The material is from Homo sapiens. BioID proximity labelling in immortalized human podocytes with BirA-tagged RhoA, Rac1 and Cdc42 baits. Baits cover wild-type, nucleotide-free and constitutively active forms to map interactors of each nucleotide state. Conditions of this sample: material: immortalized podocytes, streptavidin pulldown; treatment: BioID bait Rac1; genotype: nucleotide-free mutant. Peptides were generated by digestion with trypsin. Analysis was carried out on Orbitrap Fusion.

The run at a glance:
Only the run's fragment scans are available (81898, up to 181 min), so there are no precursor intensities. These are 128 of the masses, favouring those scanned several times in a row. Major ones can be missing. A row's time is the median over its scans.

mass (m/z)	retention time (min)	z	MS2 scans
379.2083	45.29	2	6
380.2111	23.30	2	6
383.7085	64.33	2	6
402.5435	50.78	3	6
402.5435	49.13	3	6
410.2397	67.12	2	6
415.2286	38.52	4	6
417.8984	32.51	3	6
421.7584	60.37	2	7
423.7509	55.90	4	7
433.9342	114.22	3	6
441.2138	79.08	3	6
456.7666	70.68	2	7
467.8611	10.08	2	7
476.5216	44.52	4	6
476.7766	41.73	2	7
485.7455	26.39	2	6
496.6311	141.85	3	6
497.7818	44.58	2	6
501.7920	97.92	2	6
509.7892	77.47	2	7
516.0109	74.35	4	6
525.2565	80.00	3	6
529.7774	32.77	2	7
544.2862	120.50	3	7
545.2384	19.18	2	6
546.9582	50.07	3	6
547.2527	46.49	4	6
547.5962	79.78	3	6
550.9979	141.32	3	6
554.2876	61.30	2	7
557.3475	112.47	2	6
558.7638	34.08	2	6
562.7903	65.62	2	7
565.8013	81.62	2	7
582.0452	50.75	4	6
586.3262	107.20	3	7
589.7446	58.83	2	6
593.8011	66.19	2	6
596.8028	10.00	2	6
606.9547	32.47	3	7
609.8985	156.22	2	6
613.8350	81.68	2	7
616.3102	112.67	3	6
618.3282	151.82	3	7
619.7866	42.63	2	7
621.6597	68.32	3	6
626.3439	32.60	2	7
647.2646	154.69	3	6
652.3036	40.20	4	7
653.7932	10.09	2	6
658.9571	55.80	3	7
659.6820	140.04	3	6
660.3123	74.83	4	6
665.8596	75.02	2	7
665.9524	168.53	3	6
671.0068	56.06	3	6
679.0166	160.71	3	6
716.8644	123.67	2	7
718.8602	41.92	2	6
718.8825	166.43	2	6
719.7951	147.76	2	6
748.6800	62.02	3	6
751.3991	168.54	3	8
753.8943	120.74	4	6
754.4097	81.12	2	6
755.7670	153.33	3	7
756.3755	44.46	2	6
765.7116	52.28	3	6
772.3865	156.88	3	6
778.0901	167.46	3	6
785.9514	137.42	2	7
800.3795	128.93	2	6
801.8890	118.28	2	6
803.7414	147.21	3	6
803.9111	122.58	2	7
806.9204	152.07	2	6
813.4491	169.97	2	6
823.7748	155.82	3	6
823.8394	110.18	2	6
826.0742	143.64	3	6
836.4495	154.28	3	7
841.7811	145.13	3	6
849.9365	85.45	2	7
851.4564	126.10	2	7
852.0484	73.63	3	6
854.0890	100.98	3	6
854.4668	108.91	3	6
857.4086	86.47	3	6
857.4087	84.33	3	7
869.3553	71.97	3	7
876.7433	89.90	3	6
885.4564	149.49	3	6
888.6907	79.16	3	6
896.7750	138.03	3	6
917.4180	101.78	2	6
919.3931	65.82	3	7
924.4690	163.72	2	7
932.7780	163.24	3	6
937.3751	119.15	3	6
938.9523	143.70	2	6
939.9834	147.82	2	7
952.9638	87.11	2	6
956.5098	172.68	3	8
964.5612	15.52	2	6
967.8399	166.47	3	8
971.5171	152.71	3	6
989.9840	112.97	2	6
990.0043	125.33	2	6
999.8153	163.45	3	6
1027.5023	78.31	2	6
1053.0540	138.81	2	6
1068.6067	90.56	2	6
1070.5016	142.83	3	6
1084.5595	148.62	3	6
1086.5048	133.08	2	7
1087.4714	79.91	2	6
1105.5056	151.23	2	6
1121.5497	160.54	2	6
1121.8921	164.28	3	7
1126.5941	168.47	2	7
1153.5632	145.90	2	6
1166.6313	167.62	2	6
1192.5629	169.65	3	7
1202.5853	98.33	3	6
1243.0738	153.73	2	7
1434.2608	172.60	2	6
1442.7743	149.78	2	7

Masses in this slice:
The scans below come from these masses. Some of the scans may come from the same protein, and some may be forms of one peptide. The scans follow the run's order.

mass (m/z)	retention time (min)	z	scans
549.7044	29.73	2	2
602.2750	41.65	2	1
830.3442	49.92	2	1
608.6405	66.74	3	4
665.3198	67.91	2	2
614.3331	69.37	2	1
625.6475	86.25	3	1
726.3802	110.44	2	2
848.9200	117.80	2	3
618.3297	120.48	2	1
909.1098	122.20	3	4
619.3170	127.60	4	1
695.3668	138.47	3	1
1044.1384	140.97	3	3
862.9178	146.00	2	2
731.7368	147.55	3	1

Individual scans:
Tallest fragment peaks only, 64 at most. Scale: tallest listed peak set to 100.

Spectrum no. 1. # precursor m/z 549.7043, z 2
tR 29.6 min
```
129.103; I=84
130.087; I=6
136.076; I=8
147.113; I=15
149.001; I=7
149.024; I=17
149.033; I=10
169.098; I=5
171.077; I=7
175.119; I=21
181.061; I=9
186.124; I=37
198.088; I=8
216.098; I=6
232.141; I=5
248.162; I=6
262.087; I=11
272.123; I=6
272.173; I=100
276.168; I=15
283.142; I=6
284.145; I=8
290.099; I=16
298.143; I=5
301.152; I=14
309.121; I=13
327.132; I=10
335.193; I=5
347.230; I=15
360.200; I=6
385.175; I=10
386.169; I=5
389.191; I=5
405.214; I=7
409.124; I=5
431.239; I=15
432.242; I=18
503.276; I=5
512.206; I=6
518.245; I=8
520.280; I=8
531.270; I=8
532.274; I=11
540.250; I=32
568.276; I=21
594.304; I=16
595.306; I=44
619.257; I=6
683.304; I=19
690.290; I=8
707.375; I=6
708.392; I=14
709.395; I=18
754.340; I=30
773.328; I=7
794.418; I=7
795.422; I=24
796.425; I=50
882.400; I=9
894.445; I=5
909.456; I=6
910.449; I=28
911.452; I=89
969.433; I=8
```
Putative IDs: {"NM[Oxidation]M[Oxidation]AAC[Carboxymethyl]DPR": 0.90}
Protein: Tubulin beta chain (TUBB, P07437) (or a close relative)
Fragment matches:
175.119  y1
198.088  b2-CH4SO
262.087  b2
272.173  y2
409.124  b3
619.257  y5
690.290  y6
773.328  y7-CH4SO

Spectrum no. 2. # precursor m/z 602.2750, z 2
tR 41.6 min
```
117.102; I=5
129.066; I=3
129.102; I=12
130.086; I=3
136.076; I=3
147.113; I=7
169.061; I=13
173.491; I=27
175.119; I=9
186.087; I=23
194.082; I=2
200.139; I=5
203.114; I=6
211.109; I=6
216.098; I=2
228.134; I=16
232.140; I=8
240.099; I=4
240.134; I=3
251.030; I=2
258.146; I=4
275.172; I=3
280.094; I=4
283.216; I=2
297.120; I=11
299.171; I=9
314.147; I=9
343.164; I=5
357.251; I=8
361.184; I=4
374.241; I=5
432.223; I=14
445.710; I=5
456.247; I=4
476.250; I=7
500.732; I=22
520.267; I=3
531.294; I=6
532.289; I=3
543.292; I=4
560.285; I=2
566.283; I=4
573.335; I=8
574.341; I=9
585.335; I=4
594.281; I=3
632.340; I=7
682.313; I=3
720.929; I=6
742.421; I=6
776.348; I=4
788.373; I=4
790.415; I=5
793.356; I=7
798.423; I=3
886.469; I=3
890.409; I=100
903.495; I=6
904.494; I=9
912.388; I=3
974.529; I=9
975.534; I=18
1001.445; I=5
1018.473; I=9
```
Putative IDs: {"GQQPC[Carboxymethyl]TVAEGR": 0.99}
Protein: Scavenger receptor class F member 2 (SCARF2, Q96GP6)
Fragment matches:
169.061  b2-NH3
175.119  y1
186.087  b2
232.140  y2
297.120  b3-NH3
314.147  b3
361.184  y3
432.223  y4
445.710  y8²⁺
500.732  y9-H2O²⁺
531.294  y5
632.340  y6
793.356  y7
890.409  y8
1001.445  y9-NH3
1018.473  y9
Looks chimeric with: VQALNTVNQSK, charge 2, m/z 601.33; its peaks: y1 147.113, b2 228.134, b3 299.171, y4 476.250, y7 790.415, y8 903.495, y9 974.529

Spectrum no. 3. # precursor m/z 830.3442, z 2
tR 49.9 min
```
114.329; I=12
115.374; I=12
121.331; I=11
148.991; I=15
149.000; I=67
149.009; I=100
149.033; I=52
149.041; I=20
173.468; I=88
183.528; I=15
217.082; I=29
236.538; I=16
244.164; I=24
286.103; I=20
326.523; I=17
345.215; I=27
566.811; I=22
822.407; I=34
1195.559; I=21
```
Putative IDs: {"TDSC[Carboxymethyl]SSAQAQYDTPK": 0.90}
Protein: Discoidin, CUB and LCCL domain-containing protein 2 (DCBLD2, Q96PD2)
Fragment matches:
217.082  b2
244.164  y2
286.103  b3-H2O
345.215  y3
822.407  y7
1195.559  y11

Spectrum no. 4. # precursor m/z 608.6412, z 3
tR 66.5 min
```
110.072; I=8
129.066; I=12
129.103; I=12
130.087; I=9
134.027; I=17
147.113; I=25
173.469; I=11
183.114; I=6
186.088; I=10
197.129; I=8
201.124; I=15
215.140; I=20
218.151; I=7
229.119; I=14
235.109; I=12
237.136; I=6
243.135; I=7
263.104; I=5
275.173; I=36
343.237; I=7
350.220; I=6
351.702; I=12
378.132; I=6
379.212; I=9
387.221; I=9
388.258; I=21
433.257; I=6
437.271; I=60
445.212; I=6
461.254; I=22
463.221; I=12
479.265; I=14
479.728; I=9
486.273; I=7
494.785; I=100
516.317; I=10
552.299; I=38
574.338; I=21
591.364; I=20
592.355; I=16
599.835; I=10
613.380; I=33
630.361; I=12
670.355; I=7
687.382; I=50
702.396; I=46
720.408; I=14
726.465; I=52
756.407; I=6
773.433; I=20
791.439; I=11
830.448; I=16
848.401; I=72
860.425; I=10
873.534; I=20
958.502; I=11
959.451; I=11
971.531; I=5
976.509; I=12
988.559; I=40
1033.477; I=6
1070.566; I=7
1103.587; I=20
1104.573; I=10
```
Putative IDs: {"EIVHIQAGQC[Carboxymethyl]GNQIGAK": 0.50, "EIVHLQAGQC[Carboxymethyl]GNQIGAK": 0.50}
Protein: Tubulin beta chain (TUBB, P07437) (or a close relative)
Fragment matches, assuming the first:
110.072  imm H
129.066  int(AG)
129.103  y1-H2O
130.087  y1-NH3
147.113  y1
186.088  int(GQ)
201.124  y2-NH3
215.140  a2
218.151  y2
237.136  int(VH)
243.135  b2
275.173  y3
350.220  int(IVH)
351.702  b6-H2O²⁺
379.212  int(HIQ)
387.221  b7-H2O²⁺
388.258  y4
461.254  b4-H2O
479.265  b4
516.317  y5
574.338  b5-H2O
592.355  b5
630.361  y6
670.355  y7-NH3
687.382  y7
702.396  b6-H2O
720.408  b6
773.433  b7-H2O
791.439  b7
830.448  b8-H2O
848.401  y8
1033.477  y10

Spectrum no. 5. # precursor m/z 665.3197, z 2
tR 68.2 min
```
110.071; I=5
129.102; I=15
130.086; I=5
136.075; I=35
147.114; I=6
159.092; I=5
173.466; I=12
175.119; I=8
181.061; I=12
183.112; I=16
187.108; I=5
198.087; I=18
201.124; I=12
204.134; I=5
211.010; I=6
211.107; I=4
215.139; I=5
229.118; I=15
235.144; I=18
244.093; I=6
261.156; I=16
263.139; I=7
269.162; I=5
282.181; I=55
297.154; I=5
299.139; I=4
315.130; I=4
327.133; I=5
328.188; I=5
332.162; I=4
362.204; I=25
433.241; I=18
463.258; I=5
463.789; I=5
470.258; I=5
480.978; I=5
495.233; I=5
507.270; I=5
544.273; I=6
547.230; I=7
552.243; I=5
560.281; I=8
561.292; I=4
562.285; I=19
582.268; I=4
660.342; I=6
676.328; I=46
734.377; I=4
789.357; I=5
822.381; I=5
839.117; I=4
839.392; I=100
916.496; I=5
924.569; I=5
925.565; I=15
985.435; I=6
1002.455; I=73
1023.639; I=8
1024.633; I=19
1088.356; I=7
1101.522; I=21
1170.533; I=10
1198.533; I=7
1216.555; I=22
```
Putative IDs: {"IS[Formyl]VYYNEATGGK": 0.65, "[Formyl]-ISVYYNEATGGK": 0.25}
Protein: Tubulin beta chain (TUBB, P07437)
Fragment matches, assuming the first:
129.102  y1-H2O
130.086  y1-NH3
136.075  imm Y
147.114  y1
187.108  y2-NH3
201.124  a2
204.134  y2
211.107  b2-H2O
229.118  b2
235.144  int(VY-CO)
244.093  int(NE)
261.156  y3
263.139  int(VY)
299.139  int(YY-CO)
315.130  int(NEA)
327.133  int(YY)
328.188  b3
362.204  y4
433.241  y5
544.273  y6-H2O
562.285  y6
676.328  y7
839.392  y8
985.435  y9-NH3
1002.455  y9
1101.522  y10
1198.533  y11-H2O
1216.555  y11

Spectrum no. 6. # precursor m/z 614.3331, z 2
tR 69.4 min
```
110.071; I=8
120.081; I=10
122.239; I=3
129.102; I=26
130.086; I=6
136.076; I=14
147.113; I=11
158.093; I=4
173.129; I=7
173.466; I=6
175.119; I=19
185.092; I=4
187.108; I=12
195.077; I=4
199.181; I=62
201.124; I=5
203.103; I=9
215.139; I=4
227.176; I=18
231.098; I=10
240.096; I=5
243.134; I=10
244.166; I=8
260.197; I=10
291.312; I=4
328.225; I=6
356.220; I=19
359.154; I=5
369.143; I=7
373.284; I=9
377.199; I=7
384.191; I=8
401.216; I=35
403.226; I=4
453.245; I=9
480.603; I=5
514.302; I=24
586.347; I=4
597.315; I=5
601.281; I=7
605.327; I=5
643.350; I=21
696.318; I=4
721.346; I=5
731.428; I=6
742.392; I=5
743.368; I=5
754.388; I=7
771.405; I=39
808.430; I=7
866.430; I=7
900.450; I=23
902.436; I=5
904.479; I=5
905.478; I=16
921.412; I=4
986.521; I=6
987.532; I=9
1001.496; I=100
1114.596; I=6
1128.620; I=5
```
Putative IDs: {"LITEQELPER": 0.99}
Protein: Dynamin-binding protein (DNMBP, Q6XZF7)
Fragment matches:
158.093  y1-NH3
175.119  y1
199.181  a2
203.103  int(TE-CO)
215.139  int(IT)
227.176  b2
231.098  int(TE)
243.134  int(EL)
328.225  b3
377.199  y6-H2O²⁺
384.191  y3-NH3
401.216  y3
514.302  y4
605.327  p-H2O²⁺
643.350  y5
754.388  y6-NH3
771.405  y6
900.450  y7
1001.496  y8
1114.596  y9

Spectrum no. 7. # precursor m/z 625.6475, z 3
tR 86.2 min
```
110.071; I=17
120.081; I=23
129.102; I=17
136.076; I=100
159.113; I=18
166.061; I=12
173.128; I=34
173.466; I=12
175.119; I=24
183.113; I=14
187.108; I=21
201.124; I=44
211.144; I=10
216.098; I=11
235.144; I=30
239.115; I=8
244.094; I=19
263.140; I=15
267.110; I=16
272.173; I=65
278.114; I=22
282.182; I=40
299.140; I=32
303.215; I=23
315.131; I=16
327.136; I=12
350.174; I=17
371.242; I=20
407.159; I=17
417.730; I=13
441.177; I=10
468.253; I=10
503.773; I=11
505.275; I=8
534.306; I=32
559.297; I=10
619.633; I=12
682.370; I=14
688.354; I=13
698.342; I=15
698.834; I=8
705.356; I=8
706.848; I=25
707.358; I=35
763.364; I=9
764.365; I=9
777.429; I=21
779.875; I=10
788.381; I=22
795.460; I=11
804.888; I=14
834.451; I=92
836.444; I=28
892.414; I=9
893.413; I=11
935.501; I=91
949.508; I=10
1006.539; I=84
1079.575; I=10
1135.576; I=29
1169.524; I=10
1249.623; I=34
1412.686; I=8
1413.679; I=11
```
Putative IDs: {"ISVYYNEATGGK[Carboxymethyl]YVPR": 0.75}
Protein: Tubulin beta chain (TUBB, P07437), if the peptide is right
Fragment matches:
136.076  imm Y
159.113  int(SV-CO)
173.128  a2
175.119  y1
183.113  b2-H2O
187.108  int(SV)
201.124  b2
216.098  int(TGG)
235.144  int(VY-CO)
244.094  int(NE)
263.140  int(VY)
272.173  y2
278.114  int(YN)
282.182  b3-H2O
299.140  int(YY-CO)
315.131  int(NEA)
327.136  int(YY)
350.174  int(K[Carboxymethyl]Y)
371.242  y3
407.159  int(YNE)
417.730  y7²⁺
441.177  int(YYN)
468.253  y8²⁺
503.773  y9²⁺
534.306  y4
706.848  y12²⁺
777.429  y6
788.381  y13²⁺
834.451  y7
935.501  y8
1006.539  y9
1135.576  y10
1249.623  y11
1412.686  y12
1413.679  y12 isotope

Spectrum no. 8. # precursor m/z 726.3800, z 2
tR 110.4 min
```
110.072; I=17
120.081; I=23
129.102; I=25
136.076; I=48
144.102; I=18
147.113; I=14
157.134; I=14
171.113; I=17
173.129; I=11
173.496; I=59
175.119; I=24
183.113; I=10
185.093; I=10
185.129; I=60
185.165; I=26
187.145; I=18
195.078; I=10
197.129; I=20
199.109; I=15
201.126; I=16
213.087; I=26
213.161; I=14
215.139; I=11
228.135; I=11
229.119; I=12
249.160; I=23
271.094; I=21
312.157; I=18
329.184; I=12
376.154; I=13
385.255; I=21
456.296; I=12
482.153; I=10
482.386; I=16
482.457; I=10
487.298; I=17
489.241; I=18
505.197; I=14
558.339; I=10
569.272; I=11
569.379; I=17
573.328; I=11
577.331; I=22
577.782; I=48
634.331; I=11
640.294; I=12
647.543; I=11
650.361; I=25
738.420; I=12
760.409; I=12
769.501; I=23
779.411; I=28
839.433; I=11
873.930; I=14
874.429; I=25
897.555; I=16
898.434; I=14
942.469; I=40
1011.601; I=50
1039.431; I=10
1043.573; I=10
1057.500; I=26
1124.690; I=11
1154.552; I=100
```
Putative IDs: {"LALPDYEYLAQR": 0.99}
Protein: Centriolar satellite-associated tubulin polyglutamylase complex regulator 1 (CSTPP1, Q9H6J7)
Fragment matches:
136.076  imm Y
157.134  a2
175.119  y1
185.129  b2
376.154  int(PDY)
487.298  y4
505.197  int(PDYE)
569.272  y9-NH3²⁺
577.782  y9²⁺
634.331  y10²⁺
650.361  y5
779.411  y6
942.469  y7
1057.500  y8
1154.552  y9

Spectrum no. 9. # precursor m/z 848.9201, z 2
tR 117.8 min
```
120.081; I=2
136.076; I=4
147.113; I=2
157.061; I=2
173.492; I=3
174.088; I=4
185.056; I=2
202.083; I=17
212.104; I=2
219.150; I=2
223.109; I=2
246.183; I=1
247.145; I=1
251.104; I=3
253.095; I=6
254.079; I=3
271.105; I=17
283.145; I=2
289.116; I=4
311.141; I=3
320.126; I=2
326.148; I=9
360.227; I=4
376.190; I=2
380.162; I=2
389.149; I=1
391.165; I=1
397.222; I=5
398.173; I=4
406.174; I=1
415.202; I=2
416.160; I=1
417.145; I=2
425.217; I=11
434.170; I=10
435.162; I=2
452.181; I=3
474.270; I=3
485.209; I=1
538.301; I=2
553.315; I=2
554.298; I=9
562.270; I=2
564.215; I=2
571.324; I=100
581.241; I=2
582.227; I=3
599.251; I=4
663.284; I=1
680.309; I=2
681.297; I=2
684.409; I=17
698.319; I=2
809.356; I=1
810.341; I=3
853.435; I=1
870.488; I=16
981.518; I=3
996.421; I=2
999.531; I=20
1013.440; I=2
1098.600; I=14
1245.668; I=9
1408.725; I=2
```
Putative IDs: {"NSSYFVEWIPNNVK": 0.99}
Protein: Tubulin beta chain (TUBB, P07437) (or a close relative)
Fragment matches:
120.081  imm F
136.076  imm Y
147.113  y1
174.088  a2
185.056  b2-NH3
202.083  b2
212.104  int(PN)
219.150  int(FV-CO)
223.109  int(SY-CO)
246.183  y2
247.145  int(FV)
251.104  int(SY)
271.105  b3-H2O
283.145  int(YF-CO)
289.116  b3
311.141  int(YF)
326.148  int(PNN)
360.227  y3
376.190  int(FVE)
380.162  int(SYF-H2O)
398.173  int(SYF)
415.202  int(VEW)
425.217  int(PNNV)
434.170  b4-H2O
452.181  b4
474.270  y4
485.209  int(SSYF)
554.298  y5-NH3
562.270  int(FVEW)
571.324  y5
581.241  b5-H2O
582.227  b5-NH3
599.251  b5
680.309  b6-H2O
681.297  b6-NH3
684.409  y6
698.319  b6
809.356  b7-H2O
810.341  b7-NH3
870.488  y7
981.518  y8-H2O
996.421  b8-NH3
999.531  y8
1013.440  b8
1098.600  y9
1245.668  y10
1408.725  y11

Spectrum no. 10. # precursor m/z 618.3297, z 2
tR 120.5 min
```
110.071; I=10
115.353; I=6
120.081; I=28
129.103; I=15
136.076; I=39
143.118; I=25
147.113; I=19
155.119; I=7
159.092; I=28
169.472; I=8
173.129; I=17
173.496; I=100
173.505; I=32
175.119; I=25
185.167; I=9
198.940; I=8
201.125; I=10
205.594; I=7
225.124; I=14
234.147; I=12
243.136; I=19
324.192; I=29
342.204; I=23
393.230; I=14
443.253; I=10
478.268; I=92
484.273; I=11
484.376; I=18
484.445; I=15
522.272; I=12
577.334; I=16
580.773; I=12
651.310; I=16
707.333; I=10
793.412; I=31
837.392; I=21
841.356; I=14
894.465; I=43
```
Putative IDs: {"[Formyl]-ITVTSEVPFSK": 0.85}
Protein: Large ribosomal subunit protein eL22 (RPL22, P35268)
Fragment matches:
120.081  imm F
129.103  y1-H2O
147.113  y1
173.129  int(TV-CO)
201.125  int(TV)
225.124  b2-H2O
234.147  y2
243.136  b2
324.192  b3-H2O
342.204  b3
443.253  b4
478.268  y4
577.334  y5
793.412  y7
894.465  y8

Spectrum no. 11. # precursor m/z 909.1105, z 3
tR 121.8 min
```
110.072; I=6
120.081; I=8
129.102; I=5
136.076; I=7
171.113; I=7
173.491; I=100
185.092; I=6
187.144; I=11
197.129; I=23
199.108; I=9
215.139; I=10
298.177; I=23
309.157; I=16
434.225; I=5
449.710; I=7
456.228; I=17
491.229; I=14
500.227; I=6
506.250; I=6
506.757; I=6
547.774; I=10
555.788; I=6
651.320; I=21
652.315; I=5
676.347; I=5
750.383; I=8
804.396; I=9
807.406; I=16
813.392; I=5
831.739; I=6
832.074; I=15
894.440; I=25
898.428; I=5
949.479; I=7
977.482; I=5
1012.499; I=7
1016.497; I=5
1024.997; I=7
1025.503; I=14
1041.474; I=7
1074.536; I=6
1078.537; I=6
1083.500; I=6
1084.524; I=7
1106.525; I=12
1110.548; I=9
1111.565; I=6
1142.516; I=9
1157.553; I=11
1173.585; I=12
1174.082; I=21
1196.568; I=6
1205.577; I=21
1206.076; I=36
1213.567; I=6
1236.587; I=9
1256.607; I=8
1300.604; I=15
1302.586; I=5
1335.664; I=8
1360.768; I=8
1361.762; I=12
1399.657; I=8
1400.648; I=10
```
Putative IDs: {"LTTPTYGDLNHLVSATM[Oxidation]SGVTTC[Carboxymethyl]LR": 0.99}
Protein: Tubulin beta chain (TUBB, P07437) (or a close relative)
Fragment matches:
110.072  imm H
136.076  imm Y
187.144  a2
197.129  b2-H2O
215.139  b2
298.177  b3-H2O
651.320  y5
750.383  y6
807.406  y7
894.440  y8
977.482  y9-CH4SO
1016.497  y19-NH3²⁺
1024.997  y19²⁺
1025.503  y19²⁺ isotope
1041.474  y9
1106.525  y20²⁺
1142.516  y10
1173.585  y22-CH4SO²⁺
1174.082  y22-CH4SO²⁺ isotope
1196.568  b11-NH3
1205.577  y22²⁺
1206.076  y22²⁺ isotope
1236.587  y12-CH4SO
1300.604  y12
1335.664  y13-CH4SO
1399.657  y13

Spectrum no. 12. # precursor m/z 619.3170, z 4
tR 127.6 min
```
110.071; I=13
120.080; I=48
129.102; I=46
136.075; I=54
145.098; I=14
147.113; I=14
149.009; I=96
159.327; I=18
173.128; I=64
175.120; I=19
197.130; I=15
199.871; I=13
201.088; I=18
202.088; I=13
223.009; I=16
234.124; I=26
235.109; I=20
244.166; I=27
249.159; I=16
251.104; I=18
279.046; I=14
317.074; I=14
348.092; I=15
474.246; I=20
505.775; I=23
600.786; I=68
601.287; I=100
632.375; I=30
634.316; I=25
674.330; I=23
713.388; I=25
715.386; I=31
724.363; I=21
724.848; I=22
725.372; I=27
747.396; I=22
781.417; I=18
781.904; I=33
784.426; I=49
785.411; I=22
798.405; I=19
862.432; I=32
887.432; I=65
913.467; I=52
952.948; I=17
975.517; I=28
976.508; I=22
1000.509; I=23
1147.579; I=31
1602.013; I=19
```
Putative IDs: {"KIEIGDGAELTAEFLYDEVHPK": 0.99}
Protein: Twinfilin-2 (TWF2, Q6IBS0)
Fragment matches:
110.071  imm H
120.080  imm F
129.102  y1-H2O
136.075  imm Y
147.113  y1
244.166  y2
674.330  y11²⁺
713.388  b7
724.363  y6
724.848  y12²⁺
784.426  b8
785.411  b15-H2O²⁺
887.432  y7
913.467  b9
1000.509  y8
1147.579  y9

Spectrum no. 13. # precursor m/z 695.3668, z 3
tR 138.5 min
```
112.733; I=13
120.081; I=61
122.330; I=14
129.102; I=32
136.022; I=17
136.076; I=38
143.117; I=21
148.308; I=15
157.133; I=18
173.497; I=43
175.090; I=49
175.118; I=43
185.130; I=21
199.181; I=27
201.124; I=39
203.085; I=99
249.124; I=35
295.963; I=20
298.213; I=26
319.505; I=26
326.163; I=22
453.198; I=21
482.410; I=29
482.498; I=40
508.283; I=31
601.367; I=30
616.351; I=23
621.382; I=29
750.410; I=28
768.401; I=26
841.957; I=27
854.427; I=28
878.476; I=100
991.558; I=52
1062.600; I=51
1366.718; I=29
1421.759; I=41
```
Putative IDs: {"MAVTFIGNSTAIQELFK[Carboxymethyl]R": 0.75}
Protein: Tubulin beta chain (TUBB, P07437), if the peptide is right
Fragment matches:
120.081  imm F
157.133  int(AI-CO)
175.090  a2
175.118  y1
185.130  int(AI)
201.124  int(VT)
203.085  b2
249.124  int(TF)
508.283  y3
621.382  y4
750.410  y5
878.476  y6
991.558  y7
1062.600  y8
1421.759  y12

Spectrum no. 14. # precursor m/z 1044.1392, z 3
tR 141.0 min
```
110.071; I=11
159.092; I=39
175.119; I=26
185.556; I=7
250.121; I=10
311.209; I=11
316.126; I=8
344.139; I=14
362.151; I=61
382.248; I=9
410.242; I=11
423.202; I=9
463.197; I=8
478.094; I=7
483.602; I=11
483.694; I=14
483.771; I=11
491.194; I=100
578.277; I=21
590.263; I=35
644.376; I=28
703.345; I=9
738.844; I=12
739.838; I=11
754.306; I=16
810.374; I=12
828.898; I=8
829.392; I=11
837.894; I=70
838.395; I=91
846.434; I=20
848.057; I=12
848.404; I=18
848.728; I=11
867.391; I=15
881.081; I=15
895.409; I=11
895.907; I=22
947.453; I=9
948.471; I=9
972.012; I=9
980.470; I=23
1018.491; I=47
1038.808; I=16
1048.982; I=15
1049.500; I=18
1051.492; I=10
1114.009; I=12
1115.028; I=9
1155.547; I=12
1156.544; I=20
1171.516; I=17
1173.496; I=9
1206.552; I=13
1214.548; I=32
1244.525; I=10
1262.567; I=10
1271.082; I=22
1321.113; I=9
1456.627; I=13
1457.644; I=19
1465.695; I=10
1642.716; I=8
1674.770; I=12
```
Putative IDs: {"[Formyl]-FWEVISDEHGIDPTGTYHGDSDLQLDR": 0.80}
Protein: Tubulin beta chain (TUBB, P07437), if the peptide is right
Fragment matches:
110.071  imm H
159.092  imm W
175.119  y1
344.139  b2-H2O
362.151  b2
423.202  int(HGID)
463.197  a3
491.194  b3
578.277  y10²⁺
590.263  b4
644.376  y5
703.345  b5
738.844  y13²⁺
828.898  y15-H2O²⁺
829.392  y15-H2O²⁺ isotope
837.894  y15²⁺
838.395  y15²⁺ isotope
846.434  y7
895.409  y16²⁺
895.907  y16²⁺ isotope
980.470  y18²⁺
1018.491  y9
1048.982  y19²⁺
1155.547  y10
1171.516  b9
1214.548  y22²⁺
1262.567  y23-NH3²⁺
1271.082  y23²⁺
1456.627  b12
1674.770  y15

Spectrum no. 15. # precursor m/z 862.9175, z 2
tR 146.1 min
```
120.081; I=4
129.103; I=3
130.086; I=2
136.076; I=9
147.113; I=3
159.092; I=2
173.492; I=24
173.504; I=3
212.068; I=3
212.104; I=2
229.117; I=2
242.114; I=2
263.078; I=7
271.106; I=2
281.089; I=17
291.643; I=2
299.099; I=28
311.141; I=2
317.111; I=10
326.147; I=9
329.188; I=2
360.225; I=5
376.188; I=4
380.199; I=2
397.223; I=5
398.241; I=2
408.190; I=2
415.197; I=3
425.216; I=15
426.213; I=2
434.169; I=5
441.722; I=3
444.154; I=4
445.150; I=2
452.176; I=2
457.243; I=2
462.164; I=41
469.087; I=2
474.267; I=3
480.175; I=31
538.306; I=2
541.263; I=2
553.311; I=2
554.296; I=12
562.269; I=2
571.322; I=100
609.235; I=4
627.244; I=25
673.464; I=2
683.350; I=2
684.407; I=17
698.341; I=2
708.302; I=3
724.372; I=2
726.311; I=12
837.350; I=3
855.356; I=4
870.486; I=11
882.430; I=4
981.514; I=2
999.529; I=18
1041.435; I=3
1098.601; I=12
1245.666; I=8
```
Against scan 9, the neutral mass is about 27.99 Da heavier. Recurring here: that scan's y3, y4, y5, y6, y7, y8, y9 and y10. Shifted by that mass: that scan's b3 to 317.111, b4 to 480.175, b5 to 627.244, b6 to 726.311, b8 to 1041.435.
Putative IDs: {"[Formyl]-NSSYFVEWIPNNVK": 0.90}
Protein: Tubulin beta chain (TUBB, P07437) (or a close relative)
Fragment matches:
120.081  imm F
129.103  y1-H2O
130.086  y1-NH3
136.076  imm Y
147.113  y1
159.092  imm W
212.068  b2-H2O
212.104  int(PN)
229.117  int(VE)
299.099  b3-H2O
311.141  int(YF)
317.111  b3
326.147  int(PNN)
360.225  y3
376.188  int(FVE)
397.223  int(WIP)
415.197  int(VEW)
425.216  int(PNNV)
452.176  a4
457.243  y4-NH3
462.164  b4-H2O
474.267  y4
480.175  b4
554.296  y5-NH3
562.269  int(FVEW)
571.322  y5
609.235  b5-H2O
627.244  b5
684.407  y6
708.302  b6-H2O
726.311  b6
837.350  b7-H2O
855.356  b7
870.486  y7
981.514  y8-H2O
999.529  y8
1041.435  b8
1098.601  y9
1245.666  y10

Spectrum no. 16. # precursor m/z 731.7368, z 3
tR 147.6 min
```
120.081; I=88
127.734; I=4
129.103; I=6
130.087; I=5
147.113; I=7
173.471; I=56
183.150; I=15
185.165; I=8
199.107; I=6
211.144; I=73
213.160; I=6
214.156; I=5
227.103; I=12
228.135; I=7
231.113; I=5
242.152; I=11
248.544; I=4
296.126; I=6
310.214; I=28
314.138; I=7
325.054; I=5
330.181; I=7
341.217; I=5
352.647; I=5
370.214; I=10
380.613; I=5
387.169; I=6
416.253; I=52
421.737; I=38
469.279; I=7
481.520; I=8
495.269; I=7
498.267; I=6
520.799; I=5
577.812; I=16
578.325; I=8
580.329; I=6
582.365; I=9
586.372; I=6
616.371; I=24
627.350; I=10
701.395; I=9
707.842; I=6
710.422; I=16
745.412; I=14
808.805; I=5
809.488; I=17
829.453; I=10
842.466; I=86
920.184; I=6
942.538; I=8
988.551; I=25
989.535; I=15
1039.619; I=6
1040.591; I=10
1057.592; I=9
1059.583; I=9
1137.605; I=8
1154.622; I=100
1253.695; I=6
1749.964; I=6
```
Putative IDs: {"VLQQLQVFTFFPESLPATK": 0.99}
Protein: Dynamin-binding protein (DNMBP, Q6XZF7)
Fragment matches:
120.081  imm F
129.103  y1-H2O
130.087  y1-NH3
147.113  y1
183.150  int(LP-CO)
185.165  a2
199.107  int(PE-CO)
211.144  int(LP)
213.160  b2
214.156  int(LQ-CO)
227.103  int(PE)
228.135  int(QV)
242.152  int(LQ)
296.126  int(PES-H2O)
314.138  int(PES)
341.217  b3
416.253  y4
421.737  y8²⁺
469.279  b4
495.269  y9²⁺
498.267  int(QQLQ)
582.365  b5
616.371  y6
710.422  b6
745.412  y7
809.488  b7
842.466  y8
989.535  y9
1040.591  b9-NH3

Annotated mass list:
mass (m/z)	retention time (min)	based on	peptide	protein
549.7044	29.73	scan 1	NM[Oxidation]M[Oxidation]AAC[Carboxymethyl]DPR	TUBB (or a close relative)
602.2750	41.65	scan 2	GQQPC[Carboxymethyl]TVAEGR	SCARF2
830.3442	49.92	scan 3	TDSC[Carboxymethyl]SSAQAQYDTPK	DCBLD2
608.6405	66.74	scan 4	EIVHIQAGQC[Carboxymethyl]GNQIGAK (I or L uncertain)	TUBB (or a close relative)
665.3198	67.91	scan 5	IS[Formyl]VYYNEATGGK (site uncertain)	TUBB
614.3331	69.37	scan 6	LITEQELPER	DNMBP
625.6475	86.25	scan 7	ISVYYNEATGGK[Carboxymethyl]YVPR (uncertain)	TUBB, if the peptide is right
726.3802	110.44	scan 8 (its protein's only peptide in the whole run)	LALPDYEYLAQR	CSTPP1 (rests on one peptide)
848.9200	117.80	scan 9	NSSYFVEWIPNNVK	TUBB (or a close relative)
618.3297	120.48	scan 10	[Formyl]-ITVTSEVPFSK	RPL22
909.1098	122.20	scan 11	LTTPTYGDLNHLVSATM[Oxidation]SGVTTC[Carboxymethyl]LR	TUBB (or a close relative)
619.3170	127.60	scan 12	KIEIGDGAELTAEFLYDEVHPK	TWF2
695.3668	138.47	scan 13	MAVTFIGNSTAIQELFK[Carboxymethyl]R (uncertain)	TUBB, if the peptide is right
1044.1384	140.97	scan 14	[Formyl]-FWEVISDEHGIDPTGTYHGDSDLQLDR (uncertain)	TUBB, if the peptide is right
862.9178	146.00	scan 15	[Formyl]-NSSYFVEWIPNNVK	TUBB (or a close relative)
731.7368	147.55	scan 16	VLQQLQVFTFFPESLPATK	DNMBP

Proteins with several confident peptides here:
- Scans 1, 4, 5, 9, 11 and 15: 5 peptides of Tubulin beta chain (TUBB, P07437). These scans cover residues 3-19, 47-58, 217-241, 298-306 and 337-350 of its 444 residues. 4 of the peptides could also come from a close relative. Scans 7, 13 and 14 may belong here too.
- Scans 6 and 16: 2 peptides of Dynamin-binding protein (DNMBP, Q6XZF7). These scans cover residues 595-604 and 1228-1246 of its 1577 residues.